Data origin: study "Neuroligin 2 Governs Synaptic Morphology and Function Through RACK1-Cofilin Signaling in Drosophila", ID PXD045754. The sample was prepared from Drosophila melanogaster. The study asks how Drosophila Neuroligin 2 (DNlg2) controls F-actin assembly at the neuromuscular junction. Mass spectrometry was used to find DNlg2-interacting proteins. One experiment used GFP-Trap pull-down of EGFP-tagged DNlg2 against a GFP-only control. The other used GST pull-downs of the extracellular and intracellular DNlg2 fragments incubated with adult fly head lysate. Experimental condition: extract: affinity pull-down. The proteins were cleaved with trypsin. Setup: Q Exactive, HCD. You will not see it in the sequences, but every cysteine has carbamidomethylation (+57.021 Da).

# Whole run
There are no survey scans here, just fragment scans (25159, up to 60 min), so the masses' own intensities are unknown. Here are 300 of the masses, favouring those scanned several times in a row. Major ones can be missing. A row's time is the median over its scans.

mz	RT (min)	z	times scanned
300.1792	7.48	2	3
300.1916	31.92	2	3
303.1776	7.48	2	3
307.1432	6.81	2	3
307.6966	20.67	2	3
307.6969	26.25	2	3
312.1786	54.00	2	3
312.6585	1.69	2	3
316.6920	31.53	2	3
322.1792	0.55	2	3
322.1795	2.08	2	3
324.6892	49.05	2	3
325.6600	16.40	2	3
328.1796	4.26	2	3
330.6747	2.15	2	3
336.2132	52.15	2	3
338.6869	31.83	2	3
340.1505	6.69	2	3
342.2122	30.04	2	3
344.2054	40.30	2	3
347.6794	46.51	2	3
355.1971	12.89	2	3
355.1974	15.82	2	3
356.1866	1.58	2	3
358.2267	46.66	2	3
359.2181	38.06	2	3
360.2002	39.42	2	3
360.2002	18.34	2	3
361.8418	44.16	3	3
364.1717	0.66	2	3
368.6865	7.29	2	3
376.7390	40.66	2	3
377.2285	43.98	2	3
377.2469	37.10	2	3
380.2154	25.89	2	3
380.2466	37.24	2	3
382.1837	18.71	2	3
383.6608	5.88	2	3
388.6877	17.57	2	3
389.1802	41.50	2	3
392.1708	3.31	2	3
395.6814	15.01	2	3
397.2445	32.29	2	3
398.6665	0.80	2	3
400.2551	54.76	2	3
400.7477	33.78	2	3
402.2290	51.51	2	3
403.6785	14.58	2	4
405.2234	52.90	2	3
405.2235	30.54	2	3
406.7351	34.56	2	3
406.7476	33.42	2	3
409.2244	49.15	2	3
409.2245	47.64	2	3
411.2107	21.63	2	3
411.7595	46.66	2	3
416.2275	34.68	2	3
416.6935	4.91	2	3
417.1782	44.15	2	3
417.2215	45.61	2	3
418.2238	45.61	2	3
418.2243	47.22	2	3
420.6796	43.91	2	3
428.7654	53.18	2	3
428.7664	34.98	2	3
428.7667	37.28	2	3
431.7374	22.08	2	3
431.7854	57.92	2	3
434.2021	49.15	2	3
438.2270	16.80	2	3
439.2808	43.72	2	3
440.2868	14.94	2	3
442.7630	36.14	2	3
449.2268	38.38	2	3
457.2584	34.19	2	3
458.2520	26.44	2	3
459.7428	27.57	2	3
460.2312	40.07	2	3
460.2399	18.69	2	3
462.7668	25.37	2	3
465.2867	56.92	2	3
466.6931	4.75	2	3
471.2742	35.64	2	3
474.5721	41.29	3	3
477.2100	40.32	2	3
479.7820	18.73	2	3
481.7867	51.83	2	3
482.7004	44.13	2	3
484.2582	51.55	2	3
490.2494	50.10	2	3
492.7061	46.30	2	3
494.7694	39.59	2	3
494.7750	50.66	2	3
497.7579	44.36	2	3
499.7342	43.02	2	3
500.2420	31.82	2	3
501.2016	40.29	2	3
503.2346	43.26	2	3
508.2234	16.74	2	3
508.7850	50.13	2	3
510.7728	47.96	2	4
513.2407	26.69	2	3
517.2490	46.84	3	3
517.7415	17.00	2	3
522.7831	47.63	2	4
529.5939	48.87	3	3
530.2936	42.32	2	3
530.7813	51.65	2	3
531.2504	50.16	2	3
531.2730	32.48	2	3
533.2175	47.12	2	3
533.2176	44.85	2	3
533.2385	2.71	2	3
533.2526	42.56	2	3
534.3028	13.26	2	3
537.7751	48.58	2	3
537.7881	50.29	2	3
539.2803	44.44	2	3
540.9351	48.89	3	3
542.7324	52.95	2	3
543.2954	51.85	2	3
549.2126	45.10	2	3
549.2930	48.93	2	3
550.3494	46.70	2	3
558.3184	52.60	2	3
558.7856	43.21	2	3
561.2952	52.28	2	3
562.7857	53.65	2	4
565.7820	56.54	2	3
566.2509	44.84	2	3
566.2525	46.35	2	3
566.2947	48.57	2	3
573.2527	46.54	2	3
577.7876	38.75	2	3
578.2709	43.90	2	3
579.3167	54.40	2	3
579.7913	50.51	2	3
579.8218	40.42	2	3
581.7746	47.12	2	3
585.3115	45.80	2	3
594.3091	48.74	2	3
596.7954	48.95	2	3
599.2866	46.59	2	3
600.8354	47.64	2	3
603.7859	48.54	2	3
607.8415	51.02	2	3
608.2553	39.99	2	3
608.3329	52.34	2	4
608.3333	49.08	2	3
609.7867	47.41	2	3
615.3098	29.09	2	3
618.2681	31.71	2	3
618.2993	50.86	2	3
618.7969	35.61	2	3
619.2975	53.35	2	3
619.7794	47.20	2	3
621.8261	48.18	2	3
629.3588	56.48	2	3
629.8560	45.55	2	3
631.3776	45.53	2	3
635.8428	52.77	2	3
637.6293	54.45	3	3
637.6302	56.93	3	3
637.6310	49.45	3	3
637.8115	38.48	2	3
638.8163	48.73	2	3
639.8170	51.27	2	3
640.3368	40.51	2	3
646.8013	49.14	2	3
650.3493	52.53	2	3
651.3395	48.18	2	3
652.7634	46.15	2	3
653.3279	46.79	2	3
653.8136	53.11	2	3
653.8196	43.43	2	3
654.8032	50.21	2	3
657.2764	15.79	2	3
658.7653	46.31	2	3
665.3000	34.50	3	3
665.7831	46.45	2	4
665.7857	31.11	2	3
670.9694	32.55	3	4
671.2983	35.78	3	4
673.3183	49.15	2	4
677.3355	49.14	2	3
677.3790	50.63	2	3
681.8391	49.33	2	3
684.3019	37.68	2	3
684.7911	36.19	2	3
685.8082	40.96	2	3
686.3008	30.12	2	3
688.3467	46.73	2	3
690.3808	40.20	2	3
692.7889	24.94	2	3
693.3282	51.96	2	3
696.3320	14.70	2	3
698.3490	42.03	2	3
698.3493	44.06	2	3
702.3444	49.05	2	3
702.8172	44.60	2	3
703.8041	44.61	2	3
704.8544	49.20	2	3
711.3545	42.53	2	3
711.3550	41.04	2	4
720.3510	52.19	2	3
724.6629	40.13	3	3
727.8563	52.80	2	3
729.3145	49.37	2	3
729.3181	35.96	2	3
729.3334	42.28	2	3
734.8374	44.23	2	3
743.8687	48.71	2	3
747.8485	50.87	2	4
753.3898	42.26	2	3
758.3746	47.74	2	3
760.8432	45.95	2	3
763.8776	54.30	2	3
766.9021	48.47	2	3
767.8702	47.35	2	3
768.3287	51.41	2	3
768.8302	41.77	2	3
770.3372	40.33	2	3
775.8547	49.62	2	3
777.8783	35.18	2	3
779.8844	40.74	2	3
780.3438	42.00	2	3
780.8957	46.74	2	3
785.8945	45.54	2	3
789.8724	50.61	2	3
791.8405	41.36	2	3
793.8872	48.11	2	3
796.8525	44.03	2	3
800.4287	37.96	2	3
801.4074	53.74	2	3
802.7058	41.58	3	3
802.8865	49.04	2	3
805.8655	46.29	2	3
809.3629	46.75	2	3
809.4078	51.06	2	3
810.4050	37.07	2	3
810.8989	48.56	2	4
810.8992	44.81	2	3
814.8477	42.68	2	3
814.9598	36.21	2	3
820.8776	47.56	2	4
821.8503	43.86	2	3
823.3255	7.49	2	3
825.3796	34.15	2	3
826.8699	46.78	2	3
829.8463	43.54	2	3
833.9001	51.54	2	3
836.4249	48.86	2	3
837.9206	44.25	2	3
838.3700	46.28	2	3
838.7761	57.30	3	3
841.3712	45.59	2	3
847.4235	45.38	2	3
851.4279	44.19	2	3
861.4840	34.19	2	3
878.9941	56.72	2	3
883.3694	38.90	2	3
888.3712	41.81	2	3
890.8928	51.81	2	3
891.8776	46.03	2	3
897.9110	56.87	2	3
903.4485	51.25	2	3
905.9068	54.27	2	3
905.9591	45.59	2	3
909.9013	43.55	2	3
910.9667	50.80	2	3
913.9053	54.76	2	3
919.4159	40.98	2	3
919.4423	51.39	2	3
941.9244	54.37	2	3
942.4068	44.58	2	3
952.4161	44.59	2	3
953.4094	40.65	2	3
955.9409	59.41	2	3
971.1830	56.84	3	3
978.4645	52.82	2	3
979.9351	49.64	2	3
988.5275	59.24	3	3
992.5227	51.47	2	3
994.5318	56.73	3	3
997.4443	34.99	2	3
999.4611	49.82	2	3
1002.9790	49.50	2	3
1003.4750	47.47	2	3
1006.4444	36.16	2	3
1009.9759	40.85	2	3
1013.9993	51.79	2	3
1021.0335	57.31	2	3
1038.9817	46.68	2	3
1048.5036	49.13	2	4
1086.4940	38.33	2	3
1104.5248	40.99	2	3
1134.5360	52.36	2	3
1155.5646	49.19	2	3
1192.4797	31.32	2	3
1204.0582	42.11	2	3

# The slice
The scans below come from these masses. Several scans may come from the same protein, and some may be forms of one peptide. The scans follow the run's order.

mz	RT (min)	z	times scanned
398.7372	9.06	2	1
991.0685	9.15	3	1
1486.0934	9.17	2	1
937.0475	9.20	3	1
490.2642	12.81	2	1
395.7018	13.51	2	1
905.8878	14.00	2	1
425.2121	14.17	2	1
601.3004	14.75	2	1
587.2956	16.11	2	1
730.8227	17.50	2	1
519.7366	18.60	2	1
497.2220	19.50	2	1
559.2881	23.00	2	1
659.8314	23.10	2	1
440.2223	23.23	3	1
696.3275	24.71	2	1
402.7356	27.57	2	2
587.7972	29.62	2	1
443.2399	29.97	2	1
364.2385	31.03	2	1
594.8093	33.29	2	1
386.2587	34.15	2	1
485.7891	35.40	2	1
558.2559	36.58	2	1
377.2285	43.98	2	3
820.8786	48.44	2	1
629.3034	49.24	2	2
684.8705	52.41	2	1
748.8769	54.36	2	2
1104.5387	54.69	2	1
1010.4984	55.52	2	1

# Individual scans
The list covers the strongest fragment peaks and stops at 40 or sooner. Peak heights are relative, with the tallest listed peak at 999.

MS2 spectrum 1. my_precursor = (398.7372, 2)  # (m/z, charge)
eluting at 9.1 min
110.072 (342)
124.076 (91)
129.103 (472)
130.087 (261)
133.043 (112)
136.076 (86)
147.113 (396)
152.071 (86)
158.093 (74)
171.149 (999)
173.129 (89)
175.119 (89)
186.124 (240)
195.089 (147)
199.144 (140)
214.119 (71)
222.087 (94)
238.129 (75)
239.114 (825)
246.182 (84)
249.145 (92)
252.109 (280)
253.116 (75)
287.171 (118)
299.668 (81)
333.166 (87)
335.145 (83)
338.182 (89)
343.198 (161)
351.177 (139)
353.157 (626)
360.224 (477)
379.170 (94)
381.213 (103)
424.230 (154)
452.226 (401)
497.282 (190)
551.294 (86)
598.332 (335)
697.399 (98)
Explained peaks: 171.149 a2+, 239.114 internal-TH, 353.157 internal-THN, 360.224 y3+, 129.103 y1-H2O+, 452.226 internal-VTHN, 147.113 y1+, 110.072 immonium H, 598.332 y5+, 252.109 internal-HN, 130.087 y1-NH3+, 186.124 internal-NV-CO, 497.282 y4+, 343.198 y3-NH3+, 199.144 b2+, 351.177 internal-HNV, 697.399 y6+, 249.145 y4++, 338.182 internal-VTH, 551.294 b5+, 246.182 y2+, 335.145 internal-THN-H2O, 299.668 y5++, 214.119 internal-NV
Call: VVTHNVK
Assignment confidence: almost certain

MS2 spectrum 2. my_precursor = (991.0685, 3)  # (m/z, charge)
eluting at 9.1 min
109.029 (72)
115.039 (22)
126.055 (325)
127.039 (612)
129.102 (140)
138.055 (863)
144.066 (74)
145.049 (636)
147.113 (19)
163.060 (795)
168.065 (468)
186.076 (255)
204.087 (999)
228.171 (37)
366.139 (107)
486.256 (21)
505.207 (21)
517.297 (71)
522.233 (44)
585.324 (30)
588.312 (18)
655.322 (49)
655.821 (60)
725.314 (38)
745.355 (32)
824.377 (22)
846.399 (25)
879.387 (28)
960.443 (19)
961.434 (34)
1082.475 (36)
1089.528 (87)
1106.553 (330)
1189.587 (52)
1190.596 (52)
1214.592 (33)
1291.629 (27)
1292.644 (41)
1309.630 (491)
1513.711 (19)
Explained peaks: 204.087 ox HexNAc, 138.055 ox HexNAc fragment, 1309.630 Y1+, 168.065 ox HexNAc-2H2O, 1106.553 Y0+, 186.076 ox HexNAc-H2O, 129.102 y1-H2O+, 366.139 ox HexHexNAc, 144.066 ox HexNAc fragment, 655.821 Y1++ isotope, 655.322 Y1++, 522.233 y4+, 228.171 b2+, 745.355 b6+, 585.324 b5+, 879.387 y7+, 846.399 b7+, 486.256 b4+, 505.207 y4-NH3+, 960.443 b8+, 147.113 y1+
Call: VKEEVCTN[+1864.6342]K
Assignment confidence: highly likely

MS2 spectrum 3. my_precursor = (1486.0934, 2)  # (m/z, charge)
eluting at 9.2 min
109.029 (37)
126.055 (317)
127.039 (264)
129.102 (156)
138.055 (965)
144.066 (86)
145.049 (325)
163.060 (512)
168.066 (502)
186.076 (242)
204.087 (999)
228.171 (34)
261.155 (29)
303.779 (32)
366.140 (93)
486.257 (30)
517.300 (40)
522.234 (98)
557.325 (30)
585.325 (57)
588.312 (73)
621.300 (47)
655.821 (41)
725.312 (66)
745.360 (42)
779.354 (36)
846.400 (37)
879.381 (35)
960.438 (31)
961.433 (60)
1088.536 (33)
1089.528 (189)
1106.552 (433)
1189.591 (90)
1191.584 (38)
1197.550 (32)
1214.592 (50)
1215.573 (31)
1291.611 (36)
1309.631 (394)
Explained peaks: 204.087 ox HexNAc, 138.055 ox HexNAc fragment, 168.066 ox HexNAc-2H2O, 1106.552 Y0+, 1309.631 Y1+, 186.076 ox HexNAc-H2O, 129.102 y1-H2O+, 522.234 y4+, 366.140 ox HexHexNAc, 144.066 ox HexNAc fragment, 585.325 b5+, 621.300 y5+, 745.360 b6+, 846.400 b7+, 879.381 y7+, 228.171 b2+, 960.438 b8+, 557.325 a5+, 486.257 b4+, 261.155 y2+
Call: VKEEVCTN[+1864.6342]K
Assignment confidence: highly likely

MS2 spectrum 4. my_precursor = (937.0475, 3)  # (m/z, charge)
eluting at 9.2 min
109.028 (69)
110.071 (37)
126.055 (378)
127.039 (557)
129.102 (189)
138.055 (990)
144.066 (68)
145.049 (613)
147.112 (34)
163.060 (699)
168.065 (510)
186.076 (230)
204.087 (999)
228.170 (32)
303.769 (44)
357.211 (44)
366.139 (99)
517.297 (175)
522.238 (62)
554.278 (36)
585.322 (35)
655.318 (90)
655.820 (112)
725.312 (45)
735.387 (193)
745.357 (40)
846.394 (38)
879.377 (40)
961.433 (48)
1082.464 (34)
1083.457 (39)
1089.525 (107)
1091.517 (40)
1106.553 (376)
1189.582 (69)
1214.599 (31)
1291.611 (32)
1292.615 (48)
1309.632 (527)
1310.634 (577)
Explained peaks: 204.087 ox HexNAc, 138.055 ox HexNAc fragment, 1310.634 Y1+ isotope, 1309.632 Y1+, 168.065 ox HexNAc-2H2O, 1106.553 Y0+, 186.076 ox HexNAc-H2O, 129.102 y1-H2O+, 655.820 Y1++ isotope, 366.139 ox HexHexNAc, 655.318 Y1++, 144.066 ox HexNAc fragment, 522.238 y4+, 357.211 b3+, 745.357 b6+, 879.377 y7+, 846.394 b7+, 585.322 b5+, 147.112 y1+, 228.170 b2+
Call: VKEEVCTN[+1702.5813]K
Assignment confidence: highly likely

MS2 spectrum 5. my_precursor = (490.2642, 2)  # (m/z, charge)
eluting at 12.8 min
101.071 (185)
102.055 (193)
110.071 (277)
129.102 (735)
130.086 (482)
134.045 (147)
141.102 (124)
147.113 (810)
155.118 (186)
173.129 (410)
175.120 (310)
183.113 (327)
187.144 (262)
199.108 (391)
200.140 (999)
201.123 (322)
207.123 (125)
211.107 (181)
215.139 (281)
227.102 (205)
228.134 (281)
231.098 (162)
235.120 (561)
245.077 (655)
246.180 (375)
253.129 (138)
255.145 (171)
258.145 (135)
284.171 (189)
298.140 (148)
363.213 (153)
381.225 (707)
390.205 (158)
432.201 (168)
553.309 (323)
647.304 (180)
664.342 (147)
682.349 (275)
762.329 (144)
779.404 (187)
Explained peaks: 147.113 y1+, 129.102 y1-H2O+, 381.225 y3+, 130.086 y1-NH3+, 173.129 a2+, 183.113 b2-H2O+, 553.309 y5+, 201.123 b2+, 110.071 immonium H, 682.349 y6+, 102.055 immonium E, 284.171 y2+, 779.404 y7+, 390.205 y7++, 363.213 y3-H2O+, 664.342 y6-H2O+
Call: ISPETAPHK
Assignment confidence: almost certain

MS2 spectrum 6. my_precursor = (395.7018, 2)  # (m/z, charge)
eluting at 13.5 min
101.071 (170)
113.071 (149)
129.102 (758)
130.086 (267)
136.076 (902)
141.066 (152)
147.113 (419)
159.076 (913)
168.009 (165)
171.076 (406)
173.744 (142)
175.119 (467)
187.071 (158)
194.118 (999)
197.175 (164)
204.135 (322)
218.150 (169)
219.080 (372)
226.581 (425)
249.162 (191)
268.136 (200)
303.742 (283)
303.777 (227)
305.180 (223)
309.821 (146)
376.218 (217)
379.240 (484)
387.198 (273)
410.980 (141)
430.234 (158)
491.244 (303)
Explained peaks: 159.076 a2+, 129.102 y1-H2O+, 147.113 y1+, 491.244 y5+, 130.086 y1-NH3+, 305.180 y3+, 376.218 y4+, 218.150 y2+, 187.071 b2+
Call: DAIDASAK
Assignment confidence: almost certain

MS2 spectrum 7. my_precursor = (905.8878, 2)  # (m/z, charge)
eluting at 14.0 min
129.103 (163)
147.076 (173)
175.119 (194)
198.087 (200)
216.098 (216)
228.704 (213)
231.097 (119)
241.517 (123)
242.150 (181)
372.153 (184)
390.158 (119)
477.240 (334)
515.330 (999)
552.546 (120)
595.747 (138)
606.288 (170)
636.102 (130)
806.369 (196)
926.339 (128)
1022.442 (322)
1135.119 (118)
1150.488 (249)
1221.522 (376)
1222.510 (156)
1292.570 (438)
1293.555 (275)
Explained peaks: 1292.570 y12+, 1221.522 y11+, 477.240 y4+, 1022.442 y9+, 1150.488 y10+, 216.098 internal-NT, 198.087 internal-NT-H2O, 806.369 y7+, 175.119 y1+, 372.153 b4-H2O+, 147.076 a2+, 606.288 y5+, 390.158 b4+, 231.097 internal-TE
Call: SSNTEAAQDTAEESQSR
Assignment confidence: almost certain

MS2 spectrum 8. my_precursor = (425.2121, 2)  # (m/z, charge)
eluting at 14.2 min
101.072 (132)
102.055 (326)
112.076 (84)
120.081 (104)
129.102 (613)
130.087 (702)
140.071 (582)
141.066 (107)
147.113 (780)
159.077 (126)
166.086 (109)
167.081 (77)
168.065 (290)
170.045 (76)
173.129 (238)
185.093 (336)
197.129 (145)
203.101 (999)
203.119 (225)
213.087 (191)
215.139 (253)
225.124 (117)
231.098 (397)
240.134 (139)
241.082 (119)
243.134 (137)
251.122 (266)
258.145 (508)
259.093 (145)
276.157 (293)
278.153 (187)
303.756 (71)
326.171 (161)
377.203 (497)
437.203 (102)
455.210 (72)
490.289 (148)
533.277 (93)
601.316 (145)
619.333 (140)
Explained peaks: 203.101 a2+, 147.113 y1+, 130.087 y1-NH3+, 129.102 y1-H2O+, 258.145 y2-H2O+, 377.203 y3+, 231.098 b2+, 102.055 immonium E, 276.157 y2+, 215.139 internal-LT, 213.087 b2-H2O+, 490.289 y4+, 197.129 internal-LT-H2O, 259.093 internal-EE, 601.316 y5-H2O+, 619.333 y5+, 243.134 internal-EL, 241.082 internal-EE-H2O, 225.124 internal-EL-H2O, 455.210 b4-H2O+
Call: TEELTEK
Assignment confidence: almost certain

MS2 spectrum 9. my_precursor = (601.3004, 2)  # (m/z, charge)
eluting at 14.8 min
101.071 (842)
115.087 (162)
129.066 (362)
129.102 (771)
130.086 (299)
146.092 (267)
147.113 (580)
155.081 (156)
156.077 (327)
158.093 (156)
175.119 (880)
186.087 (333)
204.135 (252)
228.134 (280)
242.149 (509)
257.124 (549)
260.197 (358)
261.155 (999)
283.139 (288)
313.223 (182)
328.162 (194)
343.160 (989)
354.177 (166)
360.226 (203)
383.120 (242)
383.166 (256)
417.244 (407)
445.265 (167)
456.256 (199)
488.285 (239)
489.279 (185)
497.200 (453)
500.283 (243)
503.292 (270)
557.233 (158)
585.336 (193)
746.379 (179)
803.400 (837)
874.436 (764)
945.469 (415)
Explained peaks: 175.119 y1+, 101.071 a2+, 803.400 y8+, 874.436 y9+, 257.124 b3+, 945.469 y10+, 129.066 b2+, 186.087 internal-AGG, 503.292 y4+, 328.162 b4+, 746.379 y7+, 158.093 y1-NH3+
Call: AGQAAGGGELSQR
Assignment confidence: almost certain

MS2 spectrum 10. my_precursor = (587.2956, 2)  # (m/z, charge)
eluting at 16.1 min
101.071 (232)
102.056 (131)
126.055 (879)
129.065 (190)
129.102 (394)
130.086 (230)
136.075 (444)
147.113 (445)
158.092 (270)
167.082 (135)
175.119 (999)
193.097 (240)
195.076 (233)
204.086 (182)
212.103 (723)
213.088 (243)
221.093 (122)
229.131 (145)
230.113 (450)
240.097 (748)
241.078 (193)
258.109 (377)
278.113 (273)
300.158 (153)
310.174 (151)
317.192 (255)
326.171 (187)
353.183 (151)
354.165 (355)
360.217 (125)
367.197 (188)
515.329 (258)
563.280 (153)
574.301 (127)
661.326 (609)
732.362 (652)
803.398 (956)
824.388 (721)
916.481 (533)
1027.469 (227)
Explained peaks: 175.119 y1+, 803.398 y8+, 240.097 b2-H2O+, 732.362 y7+, 661.326 y6+, 916.481 y9+, 230.113 a2+, 258.109 b2+, 354.165 b3-NH3+, 158.092 y1-NH3+, 317.192 y3+, 101.071 a1+, 241.078 b2-NH3+, 353.183 b3-H2O+, 229.131 y2-NH3+, 102.056 immonium E
Call: QEIAASQEAAR
Assignment confidence: almost certain

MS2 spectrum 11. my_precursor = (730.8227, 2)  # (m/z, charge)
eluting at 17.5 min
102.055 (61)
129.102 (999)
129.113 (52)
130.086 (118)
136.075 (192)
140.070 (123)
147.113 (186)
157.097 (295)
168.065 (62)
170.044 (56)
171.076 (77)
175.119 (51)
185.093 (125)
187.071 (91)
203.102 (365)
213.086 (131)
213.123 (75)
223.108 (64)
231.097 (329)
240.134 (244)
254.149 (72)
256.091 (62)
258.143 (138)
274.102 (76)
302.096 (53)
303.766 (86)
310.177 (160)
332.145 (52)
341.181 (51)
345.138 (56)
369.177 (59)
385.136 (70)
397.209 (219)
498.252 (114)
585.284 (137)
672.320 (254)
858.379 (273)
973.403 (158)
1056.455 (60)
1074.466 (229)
Explained peaks: 129.102 a2+, 203.102 internal-TE-CO, 231.097 internal-TE, 157.097 b2+, 858.379 y8+, 672.320 y6+, 240.134 b3-H2O+, 1074.466 y10+, 397.209 y3+, 136.075 immonium Y, 147.113 y1+, 310.177 y2+, 973.403 y9+, 258.143 b3+, 585.284 y5+, 213.086 internal-TE-H2O, 130.086 y1-NH3+, 498.252 y4+, 187.071 internal-GE, 274.102 internal-TDG, 256.091 internal-TDG-H2O, 102.055 immonium E, 1056.455 y10-H2O+, 369.177 b4-H2O+, 302.096 internal-DGE, 332.145 internal-TET
Call: GVTETDGESSTSYK
Assignment confidence: almost certain

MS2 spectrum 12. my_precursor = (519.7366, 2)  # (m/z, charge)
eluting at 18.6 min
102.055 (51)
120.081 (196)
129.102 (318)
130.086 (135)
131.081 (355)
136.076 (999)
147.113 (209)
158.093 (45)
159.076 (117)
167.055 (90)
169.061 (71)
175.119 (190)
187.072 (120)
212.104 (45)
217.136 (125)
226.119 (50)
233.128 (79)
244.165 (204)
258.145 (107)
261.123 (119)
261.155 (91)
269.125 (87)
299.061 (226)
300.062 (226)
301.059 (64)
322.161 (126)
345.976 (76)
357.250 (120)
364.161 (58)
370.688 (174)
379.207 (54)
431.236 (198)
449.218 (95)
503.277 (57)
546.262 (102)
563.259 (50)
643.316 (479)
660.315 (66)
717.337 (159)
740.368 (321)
Explained peaks: 136.076 immonium Y, 131.081 a2+, 129.102 y1-H2O+, 147.113 y1+, 717.337 y7+, 130.086 y1-NH3+, 159.076 b2+, 449.218 y4+, 261.155 y2+, 269.125 internal-GPN, 660.315 y6+, 563.259 y5+
Call: SAYGPNGMNK
Assignment confidence: almost certain

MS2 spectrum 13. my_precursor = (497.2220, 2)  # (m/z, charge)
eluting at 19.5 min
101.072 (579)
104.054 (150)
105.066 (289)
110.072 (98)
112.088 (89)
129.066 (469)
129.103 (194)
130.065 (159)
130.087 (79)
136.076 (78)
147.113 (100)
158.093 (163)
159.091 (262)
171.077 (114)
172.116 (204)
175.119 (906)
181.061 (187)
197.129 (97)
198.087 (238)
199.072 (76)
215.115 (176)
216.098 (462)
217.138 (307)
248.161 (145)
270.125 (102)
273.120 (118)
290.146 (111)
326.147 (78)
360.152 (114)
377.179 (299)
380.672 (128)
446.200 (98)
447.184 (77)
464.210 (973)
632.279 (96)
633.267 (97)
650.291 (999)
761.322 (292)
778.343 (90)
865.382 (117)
Explained peaks: 650.291 y5+, 464.210 y4+, 175.119 y1+, 101.072 a2+, 129.066 b2+, 216.098 b3+, 377.179 y3+, 761.322 y6-NH3+, 159.091 immonium W, 198.087 b3-H2O+, 158.093 y1-NH3+, 380.672 y6-H2O++, 273.120 y2-NH3+, 865.382 y7+, 360.152 y3-NH3+, 290.146 y2+, 446.200 y4-H2O+, 633.267 y5-NH3+, 632.279 y5-H2O+, 778.343 y6+, 112.088 immonium R-NH3, 326.147 b4-H2O+, 447.184 y4-NH3+
Call: GASQWSSDR
Assignment confidence: almost certain

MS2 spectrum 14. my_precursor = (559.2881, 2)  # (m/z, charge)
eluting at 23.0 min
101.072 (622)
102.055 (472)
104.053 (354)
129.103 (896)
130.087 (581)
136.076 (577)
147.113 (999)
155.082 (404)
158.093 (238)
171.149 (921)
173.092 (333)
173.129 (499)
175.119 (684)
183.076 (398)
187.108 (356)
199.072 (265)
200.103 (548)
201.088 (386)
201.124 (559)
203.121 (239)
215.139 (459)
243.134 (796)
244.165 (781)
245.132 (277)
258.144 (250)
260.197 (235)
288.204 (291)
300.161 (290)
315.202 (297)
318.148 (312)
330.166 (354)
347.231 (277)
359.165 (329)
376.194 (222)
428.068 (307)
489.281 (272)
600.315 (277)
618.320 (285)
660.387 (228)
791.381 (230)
Explained peaks: 147.113 y1+, 171.149 a2+, 129.103 y1-H2O+, 101.072 immonium Q, 130.087 y1-NH3+, 102.055 immonium E, 347.231 y3+, 260.197 y2+, 791.381 y7+
Call: VVQAEEDSLK
Assignment confidence: highly likely

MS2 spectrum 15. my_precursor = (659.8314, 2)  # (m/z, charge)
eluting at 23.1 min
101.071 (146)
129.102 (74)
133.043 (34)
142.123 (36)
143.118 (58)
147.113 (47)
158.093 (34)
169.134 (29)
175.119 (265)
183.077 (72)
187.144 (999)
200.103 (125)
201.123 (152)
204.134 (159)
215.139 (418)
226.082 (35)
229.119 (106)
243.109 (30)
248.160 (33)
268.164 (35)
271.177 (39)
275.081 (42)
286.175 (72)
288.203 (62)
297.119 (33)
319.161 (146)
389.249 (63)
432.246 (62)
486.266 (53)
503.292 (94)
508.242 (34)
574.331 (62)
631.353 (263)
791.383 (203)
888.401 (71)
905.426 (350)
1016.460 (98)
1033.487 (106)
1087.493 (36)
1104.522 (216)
Explained peaks: 187.144 a2+, 215.139 b2+, 905.426 y8+, 175.119 y1+, 631.353 y6+, 1104.522 y10+, 791.383 y7+, 101.071 immonium Q, 200.103 internal-AQ, 1033.487 y9+, 1016.460 y9-NH3+, 503.292 y4+, 286.175 b3+, 888.401 y8-NH3+, 389.249 y3+, 288.203 y2+, 574.331 y5+, 486.266 y4-NH3+, 275.081 internal-NC, 271.177 y2-NH3+, 1087.493 y10-NH3+, 268.164 b3-H2O+, 133.043 immonium C(cam), 158.093 y1-NH3+, 508.242 y9-H2O++, 243.109 internal-QN
Call: TLAQNCGANTIR
Assignment confidence: almost certain

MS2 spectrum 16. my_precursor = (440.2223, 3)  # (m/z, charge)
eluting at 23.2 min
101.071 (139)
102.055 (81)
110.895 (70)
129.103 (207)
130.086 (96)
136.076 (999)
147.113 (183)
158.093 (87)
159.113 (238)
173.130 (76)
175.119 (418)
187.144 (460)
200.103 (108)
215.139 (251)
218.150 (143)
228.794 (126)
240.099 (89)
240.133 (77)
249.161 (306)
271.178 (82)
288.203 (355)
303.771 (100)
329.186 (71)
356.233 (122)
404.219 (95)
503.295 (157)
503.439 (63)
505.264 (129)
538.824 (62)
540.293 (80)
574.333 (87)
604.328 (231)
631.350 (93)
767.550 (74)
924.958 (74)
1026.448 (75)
The same neutral mass as scan 15, in a different charge state and at about the same time. The peaks in common include that scan's b2+, y1+, y2+, y4+, y5+ and y6+.
Explained peaks: 187.144 a2+, 175.119 y1+, 288.203 y2+, 215.139 b2+, 503.295 y4+, 101.071 immonium Q, 631.350 y6+, 574.333 y5+, 158.093 y1-NH3+, 271.178 y2-NH3+
Call: TLAQNCGANTIR
Assignment confidence: almost certain

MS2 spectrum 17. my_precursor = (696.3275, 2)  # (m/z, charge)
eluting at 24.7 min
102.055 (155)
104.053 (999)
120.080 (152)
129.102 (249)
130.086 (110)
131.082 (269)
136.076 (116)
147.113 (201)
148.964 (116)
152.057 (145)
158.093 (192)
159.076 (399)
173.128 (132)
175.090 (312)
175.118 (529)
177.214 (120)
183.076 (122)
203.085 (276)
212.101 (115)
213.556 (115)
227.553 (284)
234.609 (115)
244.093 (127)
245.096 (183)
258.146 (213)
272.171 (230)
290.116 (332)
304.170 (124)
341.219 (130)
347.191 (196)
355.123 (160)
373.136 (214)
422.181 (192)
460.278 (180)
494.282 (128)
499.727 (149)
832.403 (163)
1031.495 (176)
Explained peaks: 104.053 immonium M, 159.076 b2+, 290.116 b3+, 131.082 a2+, 129.102 y1-H2O+, 373.136 internal-NEE, 258.146 y2-H2O+, 147.113 y1+, 347.191 y3+, 460.278 y4+, 1031.495 y9+, 832.403 y7+, 355.123 internal-NEE-H2O, 102.055 immonium E, 130.086 y1-NH3+
Call: SAMAAQNEELAEK
Assignment confidence: almost certain

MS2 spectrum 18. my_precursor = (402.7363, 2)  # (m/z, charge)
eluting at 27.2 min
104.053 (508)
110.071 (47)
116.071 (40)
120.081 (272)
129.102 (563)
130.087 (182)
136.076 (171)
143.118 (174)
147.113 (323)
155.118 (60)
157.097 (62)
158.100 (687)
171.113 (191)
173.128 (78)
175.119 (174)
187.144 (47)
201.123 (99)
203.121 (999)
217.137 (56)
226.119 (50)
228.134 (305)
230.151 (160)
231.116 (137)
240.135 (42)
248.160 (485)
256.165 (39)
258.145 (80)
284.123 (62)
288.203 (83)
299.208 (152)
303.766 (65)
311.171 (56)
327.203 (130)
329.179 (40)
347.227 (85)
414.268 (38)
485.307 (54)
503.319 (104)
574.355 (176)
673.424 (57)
Explained peaks: 203.121 a2+, 129.102 y1-H2O+, 104.053 immonium M, 248.160 y2+, 147.113 y1+, 228.134 internal-AVG, 171.113 internal-VA, 130.087 y1-NH3+, 574.355 y6+, 143.118 internal-VA-CO, 230.151 y2-H2O+, 231.116 b2+, 327.203 internal-VAVG, 503.319 y5+, 201.123 internal-VT, 347.227 y3+, 258.145 internal-GVT, 173.128 internal-VT-CO, 157.097 internal-VG, 673.424 y7+, 485.307 y5-H2O+, 240.135 internal-GVT-H2O, 256.165 internal-VGV
Call: MVAVGVTK
Assignment confidence: almost certain

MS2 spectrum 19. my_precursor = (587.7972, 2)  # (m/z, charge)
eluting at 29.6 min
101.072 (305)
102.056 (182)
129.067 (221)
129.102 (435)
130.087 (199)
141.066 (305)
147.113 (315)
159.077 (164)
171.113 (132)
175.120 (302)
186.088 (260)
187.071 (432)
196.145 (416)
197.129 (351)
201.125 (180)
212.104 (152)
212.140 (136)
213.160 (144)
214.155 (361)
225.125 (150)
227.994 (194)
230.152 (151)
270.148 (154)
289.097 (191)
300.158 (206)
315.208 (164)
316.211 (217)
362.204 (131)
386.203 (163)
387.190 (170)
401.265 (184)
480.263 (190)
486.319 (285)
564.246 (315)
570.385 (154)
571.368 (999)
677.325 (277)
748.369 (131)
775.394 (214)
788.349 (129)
Explained peaks: 129.102 y1-H2O+, 214.155 a2+, 147.113 y1+, 564.246 y4+, 101.072 a1+, 677.325 y5+, 130.087 y1-NH3+, 480.263 b5-H2O+, 102.056 immonium E, 387.190 y3-NH3+, 386.203 y3-H2O+, 225.125 b2-NH3+, 748.369 y6+
Call: QLANALCQEK
Assignment confidence: highly likely

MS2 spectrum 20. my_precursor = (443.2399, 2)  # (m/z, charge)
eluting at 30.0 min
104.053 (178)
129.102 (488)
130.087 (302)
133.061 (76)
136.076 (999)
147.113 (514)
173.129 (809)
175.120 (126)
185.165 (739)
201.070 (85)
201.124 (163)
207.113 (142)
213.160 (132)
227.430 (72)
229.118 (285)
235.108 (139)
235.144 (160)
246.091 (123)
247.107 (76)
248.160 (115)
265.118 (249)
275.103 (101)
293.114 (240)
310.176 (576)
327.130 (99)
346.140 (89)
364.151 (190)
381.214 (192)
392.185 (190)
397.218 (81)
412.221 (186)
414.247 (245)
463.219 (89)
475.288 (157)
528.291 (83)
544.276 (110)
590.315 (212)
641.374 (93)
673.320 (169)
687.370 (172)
Explained peaks: 136.076 immonium Y, 185.165 a2+, 310.176 y2+, 147.113 y1+, 129.102 y1-H2O+, 130.087 y1-NH3+, 229.118 internal-VE, 265.118 internal-EY-CO, 293.114 internal-EY, 381.214 y3+, 392.185 internal-VEY, 364.151 internal-EYA, 673.320 y5+, 201.124 internal-VE-CO, 207.113 internal-YA-CO, 235.108 internal-YA, 213.160 b2+, 544.276 y4+, 275.103 internal-EY-H2O, 346.140 internal-EYA-H2O, 463.219 internal-VEYA
Call: IVEYAYK
Assignment confidence: almost certain

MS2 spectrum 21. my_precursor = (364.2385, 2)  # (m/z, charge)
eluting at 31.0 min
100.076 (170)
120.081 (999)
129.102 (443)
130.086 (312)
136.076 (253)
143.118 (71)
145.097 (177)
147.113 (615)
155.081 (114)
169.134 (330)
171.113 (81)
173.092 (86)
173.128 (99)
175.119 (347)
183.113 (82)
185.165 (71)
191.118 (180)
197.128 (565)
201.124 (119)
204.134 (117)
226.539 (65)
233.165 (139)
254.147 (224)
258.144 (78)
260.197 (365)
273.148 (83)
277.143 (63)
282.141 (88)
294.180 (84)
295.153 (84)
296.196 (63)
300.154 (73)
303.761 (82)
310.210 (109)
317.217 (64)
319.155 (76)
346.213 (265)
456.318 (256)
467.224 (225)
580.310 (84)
Explained peaks: 147.113 y1+, 129.102 y1-H2O+, 260.197 y2+, 130.086 y1-NH3+, 456.318 y4+, 254.147 b3-H2O+, 145.097 a2+, 155.081 b2-H2O+, 310.210 internal-PVI, 173.092 b2+, 296.196 internal-VPV
Call: ATVPVIK
Assignment confidence: highly likely

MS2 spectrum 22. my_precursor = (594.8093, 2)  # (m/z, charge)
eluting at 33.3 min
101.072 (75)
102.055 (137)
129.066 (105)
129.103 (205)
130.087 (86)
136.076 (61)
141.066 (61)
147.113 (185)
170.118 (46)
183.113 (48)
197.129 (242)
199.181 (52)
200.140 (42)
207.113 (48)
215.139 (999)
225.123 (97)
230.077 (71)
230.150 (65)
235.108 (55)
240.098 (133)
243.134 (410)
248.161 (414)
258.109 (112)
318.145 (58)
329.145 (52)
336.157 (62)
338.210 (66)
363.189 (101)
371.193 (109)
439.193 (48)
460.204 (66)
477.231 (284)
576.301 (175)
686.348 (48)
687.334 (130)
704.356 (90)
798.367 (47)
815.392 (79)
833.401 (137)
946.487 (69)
Explained peaks: 215.139 a2+, 248.161 y2+, 243.134 b2+, 477.231 y4+, 129.103 y1-H2O+, 147.113 y1+, 576.301 y5+, 102.055 a1+, 833.401 y7+, 240.098 internal-EQ-H2O, 687.334 y6-NH3+, 258.109 internal-EQ, 371.193 internal-LEQ, 363.189 y3+, 225.123 b2-H2O+, 704.356 y6+, 130.087 y1-NH3+, 815.392 y7-H2O+, 101.072 immonium Q, 230.077 internal-ND, 946.487 y8+, 460.204 y4-NH3+, 338.210 b3-H2O+, 230.150 y2-H2O+, 329.145 internal-VND, 686.348 y6-H2O+
Call: ELLEQVNDTK
Assignment confidence: almost certain

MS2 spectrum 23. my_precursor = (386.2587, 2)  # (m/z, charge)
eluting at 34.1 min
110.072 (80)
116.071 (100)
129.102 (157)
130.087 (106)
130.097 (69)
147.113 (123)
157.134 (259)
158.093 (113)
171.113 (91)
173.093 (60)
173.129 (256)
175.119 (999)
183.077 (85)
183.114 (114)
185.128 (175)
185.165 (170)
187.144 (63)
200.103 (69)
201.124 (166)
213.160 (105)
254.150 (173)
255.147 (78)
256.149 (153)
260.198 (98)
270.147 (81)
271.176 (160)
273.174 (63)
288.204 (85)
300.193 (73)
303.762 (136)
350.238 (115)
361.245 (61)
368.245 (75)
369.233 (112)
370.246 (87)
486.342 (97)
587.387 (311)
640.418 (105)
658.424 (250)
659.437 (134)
Explained peaks: 175.119 y1+, 587.387 y5+, 157.134 a2+, 173.129 internal-TV-CO, 658.424 y6+, 185.128 b2+, 185.165 internal-VI-CO, 201.124 internal-TV, 271.176 y2-NH3+, 183.114 internal-TV-H2O, 158.093 y1-NH3+, 640.418 y6-H2O+, 213.160 internal-VI, 486.342 y4+, 370.246 y3-NH3+, 288.204 y2+, 300.193 internal-TVV, 173.093 internal-AT
Call: IATVVIR
Assignment confidence: almost certain

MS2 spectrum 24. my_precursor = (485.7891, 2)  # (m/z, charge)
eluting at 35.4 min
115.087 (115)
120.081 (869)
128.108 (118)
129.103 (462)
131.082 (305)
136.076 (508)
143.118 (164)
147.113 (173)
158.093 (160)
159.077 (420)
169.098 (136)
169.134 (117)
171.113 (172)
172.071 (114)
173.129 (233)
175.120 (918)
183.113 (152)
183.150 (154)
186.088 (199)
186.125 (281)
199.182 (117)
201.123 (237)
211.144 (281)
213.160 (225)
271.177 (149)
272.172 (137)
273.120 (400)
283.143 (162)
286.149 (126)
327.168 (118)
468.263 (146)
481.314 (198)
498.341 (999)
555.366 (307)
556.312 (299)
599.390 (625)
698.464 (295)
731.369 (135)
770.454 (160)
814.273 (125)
Explained peaks: 498.341 y4+, 175.120 y1+, 599.390 y5+, 159.077 b2+, 273.120 b3+, 131.082 a2+, 698.464 y6+, 211.144 internal-PL, 201.123 internal-VT, 173.129 internal-VT-CO, 481.314 y4-NH3+, 158.093 y1-NH3+, 183.150 internal-PL-CO, 183.113 internal-VT-H2O, 271.177 y2-NH3+, 172.071 internal-GN
Call: TGNVTPLIR
Assignment confidence: almost certain

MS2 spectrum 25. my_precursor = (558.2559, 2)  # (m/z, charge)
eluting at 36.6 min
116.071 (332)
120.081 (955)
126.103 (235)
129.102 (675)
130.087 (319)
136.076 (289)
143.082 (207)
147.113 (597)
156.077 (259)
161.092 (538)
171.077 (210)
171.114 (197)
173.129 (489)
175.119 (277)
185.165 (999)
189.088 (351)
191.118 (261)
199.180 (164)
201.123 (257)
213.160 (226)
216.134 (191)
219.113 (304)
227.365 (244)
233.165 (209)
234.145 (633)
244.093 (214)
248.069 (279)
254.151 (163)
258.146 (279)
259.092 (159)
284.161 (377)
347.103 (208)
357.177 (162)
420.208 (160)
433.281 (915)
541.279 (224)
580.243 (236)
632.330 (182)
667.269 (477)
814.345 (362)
Explained peaks: 120.081 immonium F, 129.102 y1-H2O+, 234.145 y2+, 147.113 y1+, 161.092 a2+, 667.269 y6+, 284.161 b3-H2O+, 814.345 y7+, 189.088 b2+, 130.087 y1-NH3+, 580.243 y5+, 171.077 b2-H2O+, 347.103 internal-CAD, 216.134 y2-H2O+, 420.208 y4+
Call: TSLFSCADSK
Assignment confidence: almost certain

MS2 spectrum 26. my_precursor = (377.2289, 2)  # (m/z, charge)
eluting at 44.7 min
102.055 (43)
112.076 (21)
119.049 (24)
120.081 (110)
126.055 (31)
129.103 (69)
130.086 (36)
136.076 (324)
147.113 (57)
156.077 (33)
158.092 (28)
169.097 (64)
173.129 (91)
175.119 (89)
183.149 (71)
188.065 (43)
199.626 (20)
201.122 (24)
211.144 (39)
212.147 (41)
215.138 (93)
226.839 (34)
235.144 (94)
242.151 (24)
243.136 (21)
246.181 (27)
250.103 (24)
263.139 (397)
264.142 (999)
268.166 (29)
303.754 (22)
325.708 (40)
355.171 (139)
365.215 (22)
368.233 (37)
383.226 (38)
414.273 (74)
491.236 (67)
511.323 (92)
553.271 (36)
Explained peaks: 215.138 a2+, 511.323 y5+, 414.273 y4+, 129.103 y1-H2O+, 147.113 y1+, 102.055 immonium E, 130.086 y1-NH3+, 246.181 y2+, 243.136 b2+
Call: LEPPAVK
Assignment confidence: highly likely

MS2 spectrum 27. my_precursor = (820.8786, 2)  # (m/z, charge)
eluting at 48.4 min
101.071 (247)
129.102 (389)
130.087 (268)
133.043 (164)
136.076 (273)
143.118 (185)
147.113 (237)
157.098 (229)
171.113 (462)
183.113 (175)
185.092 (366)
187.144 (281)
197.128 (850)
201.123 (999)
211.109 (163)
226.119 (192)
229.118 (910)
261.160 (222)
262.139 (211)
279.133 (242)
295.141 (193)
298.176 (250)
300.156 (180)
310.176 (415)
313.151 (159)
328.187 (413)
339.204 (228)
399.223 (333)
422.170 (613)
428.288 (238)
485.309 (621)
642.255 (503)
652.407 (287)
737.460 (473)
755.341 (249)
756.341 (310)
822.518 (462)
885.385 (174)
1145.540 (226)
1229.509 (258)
Explained peaks: 197.128 b2-H2O+, 422.170 y3+, 642.255 y5+, 129.102 y1-H2O+, 187.144 a2+, 136.076 immonium Y, 130.087 y1-NH3+, 298.176 b3-H2O+, 755.341 y6+, 101.071 immonium Q, 147.113 y1+, 262.139 y2+, 295.141 internal-PSQ-H2O, 300.156 internal-TTP, 133.043 immonium C(cam), 313.151 internal-PSQ
Call: ITTPSQEELGYCDK
Assignment confidence: highly likely

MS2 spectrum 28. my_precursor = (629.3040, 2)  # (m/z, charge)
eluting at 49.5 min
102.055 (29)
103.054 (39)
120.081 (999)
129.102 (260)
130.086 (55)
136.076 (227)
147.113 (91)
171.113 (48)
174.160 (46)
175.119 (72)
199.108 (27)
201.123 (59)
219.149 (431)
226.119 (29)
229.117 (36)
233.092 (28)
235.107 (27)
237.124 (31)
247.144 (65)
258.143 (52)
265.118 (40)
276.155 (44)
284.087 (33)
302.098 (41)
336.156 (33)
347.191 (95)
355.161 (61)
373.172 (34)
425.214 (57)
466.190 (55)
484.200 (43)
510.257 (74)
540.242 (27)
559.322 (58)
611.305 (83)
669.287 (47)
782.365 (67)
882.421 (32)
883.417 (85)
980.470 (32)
Explained peaks: 120.081 immonium F, 219.149 a2+, 129.102 y1-H2O+, 136.076 immonium Y, 347.191 y3+, 147.113 y1+, 611.305 y5+, 510.257 y4+, 247.144 b2+, 201.123 internal-VT, 130.086 y1-NH3+, 258.143 y2-H2O+, 276.155 y2+, 302.098 internal-EGD, 265.118 internal-TY, 229.117 internal-VE, 373.172 internal-GDVT, 336.156 internal-TYA, 284.087 internal-EGD-H2O, 882.421 y8+, 237.124 internal-TY-CO, 102.055 immonium E, 235.107 internal-YA
Call: FVEGDVTYAEK
Assignment confidence: almost certain

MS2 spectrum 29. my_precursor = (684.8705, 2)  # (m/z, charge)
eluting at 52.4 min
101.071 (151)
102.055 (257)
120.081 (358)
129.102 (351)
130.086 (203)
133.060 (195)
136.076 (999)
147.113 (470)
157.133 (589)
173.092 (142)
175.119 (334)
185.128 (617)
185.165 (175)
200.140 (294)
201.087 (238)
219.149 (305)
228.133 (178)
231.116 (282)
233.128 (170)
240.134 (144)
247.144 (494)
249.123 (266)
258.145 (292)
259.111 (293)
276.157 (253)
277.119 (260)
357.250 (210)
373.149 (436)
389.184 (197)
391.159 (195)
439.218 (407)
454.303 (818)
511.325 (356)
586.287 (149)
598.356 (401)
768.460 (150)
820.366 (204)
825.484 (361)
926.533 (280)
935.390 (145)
Explained peaks: 454.303 y4+, 185.128 b2+, 157.133 a2+, 147.113 y1+, 598.356 y6+, 825.484 y9+, 511.325 y5+, 129.102 y1-H2O+, 258.145 internal-GLS, 926.533 y10+, 102.055 immonium E, 357.250 y3+, 130.086 y1-NH3+, 228.133 internal-GGL, 768.460 y8+, 240.134 internal-GLS-H2O
Call: LAEETGGLSGPPLK
Assignment confidence: almost certain

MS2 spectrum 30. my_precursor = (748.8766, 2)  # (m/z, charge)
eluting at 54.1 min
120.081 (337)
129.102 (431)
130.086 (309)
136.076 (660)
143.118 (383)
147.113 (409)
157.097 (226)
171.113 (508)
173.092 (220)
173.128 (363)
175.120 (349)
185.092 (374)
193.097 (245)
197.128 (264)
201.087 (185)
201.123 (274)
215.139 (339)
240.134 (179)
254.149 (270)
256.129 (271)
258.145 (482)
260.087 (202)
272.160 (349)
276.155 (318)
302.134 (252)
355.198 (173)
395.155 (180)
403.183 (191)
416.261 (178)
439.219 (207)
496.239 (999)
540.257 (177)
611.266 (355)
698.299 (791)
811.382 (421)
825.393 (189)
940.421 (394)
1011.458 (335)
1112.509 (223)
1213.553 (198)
Explained peaks: 496.239 y4+, 698.299 y6+, 136.076 immonium Y, 171.113 b2+, 258.145 y2-H2O+, 129.102 y1-H2O+, 811.382 y7+, 147.113 y1+, 940.421 y8+, 143.118 a2+, 173.128 internal-IS-CO, 611.266 y5+, 272.160 internal-GIT, 215.139 internal-IT, 1011.458 y9+, 276.155 y2+, 130.086 y1-NH3+, 201.123 internal-IS, 254.149 internal-GIT-H2O, 197.128 internal-IT-H2O, 302.134 internal-TAE, 1112.509 y10+, 173.092 internal-TA, 439.219 y3+, 260.087 internal-SDG, 1213.553 y11+, 403.183 internal-TTAE, 201.087 internal-AE
Call: LGITTAEISDGYEK
Assignment confidence: almost certain

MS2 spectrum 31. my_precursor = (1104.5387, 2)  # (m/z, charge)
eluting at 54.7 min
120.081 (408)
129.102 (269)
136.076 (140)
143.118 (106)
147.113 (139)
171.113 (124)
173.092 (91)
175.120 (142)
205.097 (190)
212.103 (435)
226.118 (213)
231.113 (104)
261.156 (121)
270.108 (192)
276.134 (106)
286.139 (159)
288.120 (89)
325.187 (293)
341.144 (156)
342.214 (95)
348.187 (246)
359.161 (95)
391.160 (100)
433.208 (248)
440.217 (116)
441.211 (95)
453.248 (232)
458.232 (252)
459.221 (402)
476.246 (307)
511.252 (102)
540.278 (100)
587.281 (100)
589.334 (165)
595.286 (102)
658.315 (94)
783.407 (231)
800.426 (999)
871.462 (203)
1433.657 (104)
Explained peaks: 800.426 y7+, 212.103 internal-PN, 120.081 immonium F, 459.221 y4-NH3+, 476.246 y4+, 325.187 internal-PNI, 129.102 y1-H2O+, 458.232 y4-H2O+, 433.208 b4+, 348.187 y3+, 453.248 internal-PNIQ, 871.462 y8+, 270.108 internal-DAT-H2O, 205.097 b2+, 589.334 y5+, 286.139 internal-GLD, 147.113 y1+, 171.113 internal-GL, 261.156 y2+, 143.118 internal-GL-CO, 276.134 internal-GFA, 1433.657 y14+, 587.281 b6-H2O+, 391.160 internal-EGGF, 540.278 internal-PNIQS, 658.315 b7-H2O+, 173.092 internal-AT, 288.120 internal-DAT
Call: FGLDATAVGDEGGFAPNIQSNK
Assignment confidence: highly likely

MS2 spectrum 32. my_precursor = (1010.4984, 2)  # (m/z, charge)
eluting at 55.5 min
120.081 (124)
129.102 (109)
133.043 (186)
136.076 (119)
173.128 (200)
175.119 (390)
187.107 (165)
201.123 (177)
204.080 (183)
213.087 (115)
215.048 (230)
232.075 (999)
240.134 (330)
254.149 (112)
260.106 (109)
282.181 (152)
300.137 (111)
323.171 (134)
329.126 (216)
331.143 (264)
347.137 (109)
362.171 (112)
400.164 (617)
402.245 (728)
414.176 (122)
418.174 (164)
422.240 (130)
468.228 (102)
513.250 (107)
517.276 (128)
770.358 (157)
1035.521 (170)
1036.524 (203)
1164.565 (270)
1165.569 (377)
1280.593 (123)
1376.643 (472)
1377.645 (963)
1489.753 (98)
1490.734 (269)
Explained peaks: 232.075 b2+, 402.245 y3+, 400.164 b4-H2O+, 1376.643 y12+, 175.119 y1+, 1165.569 y10+ isotope, 1164.565 y10+, 331.143 b3+, 329.126 internal-CVS-H2O, 1036.524 y9+ isotope, 173.128 internal-SI-CO, 133.043 immonium C(cam), 204.080 a2+, 201.123 internal-SI, 1035.521 y9+, 187.107 internal-VS, 418.174 b4+, 517.276 y4+, 120.081 immonium F, 213.087 internal-PD, 260.106 internal-CV, 347.137 internal-CVS, 513.250 b5-H2O+
Call: ACVSILPDEGTFNVDNIR
Assignment confidence: almost certain

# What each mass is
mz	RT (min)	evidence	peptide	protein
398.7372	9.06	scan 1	VVTHNVK	Thioredoxin domain-containing protein 17 (Q9VMQ9)
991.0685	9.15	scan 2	VKEEVCTN[+1864.6342]K	RE12410p (Q7JW48)
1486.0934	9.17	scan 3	VKEEVCTN[+1864.6342]K	RE12410p (Q7JW48)
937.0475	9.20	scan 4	VKEEVCTN[+1702.5813]K	RE12410p (Q7JW48)
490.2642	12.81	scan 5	ISPETAPHK	FeCh
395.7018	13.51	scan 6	DAIDASAK	RE12410p (Q7JW48)
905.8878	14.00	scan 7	SSNTEAAQDTAEESQSR	blp
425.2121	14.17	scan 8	TEELTEK	CCT3
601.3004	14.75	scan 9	AGQAAGGGELSQR	CG8230
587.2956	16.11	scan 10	QEIAASQEAAR	blp
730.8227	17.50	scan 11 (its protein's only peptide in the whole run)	GVTETDGESSTSYK	Dcp-1 (rests on one peptide)
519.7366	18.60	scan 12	SAYGPNGMNK	CCT8
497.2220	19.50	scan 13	GASQWSSDR	CG8230
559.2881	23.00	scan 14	VVQAEEDSLK	lva
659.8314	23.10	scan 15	TLAQNCGANTIR	CCT3
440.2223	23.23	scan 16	TLAQNCGANTIR	CCT3
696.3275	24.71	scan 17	SAMAAQNEELAEK	lva
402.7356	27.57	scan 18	MVAVGVTK	Cse1
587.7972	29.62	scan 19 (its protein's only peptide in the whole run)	QLANALCQEK	Marf (rests on one peptide)
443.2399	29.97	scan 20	IVEYAYK	Men
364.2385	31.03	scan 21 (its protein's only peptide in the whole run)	ATVPVIK	Tailor (rests on one peptide)
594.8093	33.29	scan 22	ELLEQVNDTK	Dhod
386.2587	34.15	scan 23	IATVVIR	CCT8
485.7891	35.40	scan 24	TGNVTPLIR	Cse1
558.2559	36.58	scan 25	TSLFSCADSK	CG8230
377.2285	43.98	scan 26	LEPPAVK	TpnC4
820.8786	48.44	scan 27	ITTPSQEELGYCDK	CCT8
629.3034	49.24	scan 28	FVEGDVTYAEK	CCT8
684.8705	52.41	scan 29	LAEETGGLSGPPLK	Dhod
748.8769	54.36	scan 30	LGITTAEISDGYEK	CCT8
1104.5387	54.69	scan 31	FGLDATAVGDEGGFAPNIQSNK	Eno
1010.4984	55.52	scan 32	ACVSILPDEGTFNVDNIR	CCT8

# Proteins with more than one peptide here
- Scans 2, 3, 4 and 6: 2 peptides of RE12410p (Dmel\CG10911, Q7JW48). These scans cover residues 94-101 and 157-165 of its 359 residues.
- Scans 7 and 10: 2 peptides of Mitochondrial import inner membrane translocase subunit Tim16 (blp, Q9VF08). These scans cover residues 26-36 and 120-136 of its 141 residues.
- Scans 8, 15 and 16: 2 peptides of T-complex protein 1 subunit gamma (CCT3, P48605). These scans cover residues 337-343 and 446-457 of its 544 residues.
- Scans 9, 13 and 25: 3 peptides of Dymeclin (CG8230, Q7KNA0). These scans cover residues 292-304, 335-344 and 640-648 of its 699 residues.
- Scans 12, 23, 27, 28, 30 and 32: 6 peptides of T-complex protein 1 subunit theta (CCT8, Q7K3J0). These scans cover residues 45-54, 121-134, 186-203, 226-236, 336-349 and 372-378 of its 546 residues.
- Scans 14 and 17: 2 peptides of Protein lava lamp (lva, Q8MSS1). These scans cover residues 284-293 and 431-443 of its 2779 residues.
- Scans 18 and 24: 2 peptides of Exportin-2 (Cse1, Q9XZU1). These scans cover residues 703-711 and 844-851 of its 975 residues.
- Scans 22 and 29: 2 peptides of Dihydroorotate dehydrogenase (quinone), mitochondrial (Dhod, P32748). These scans cover residues 235-244 and 302-315 of its 405 residues.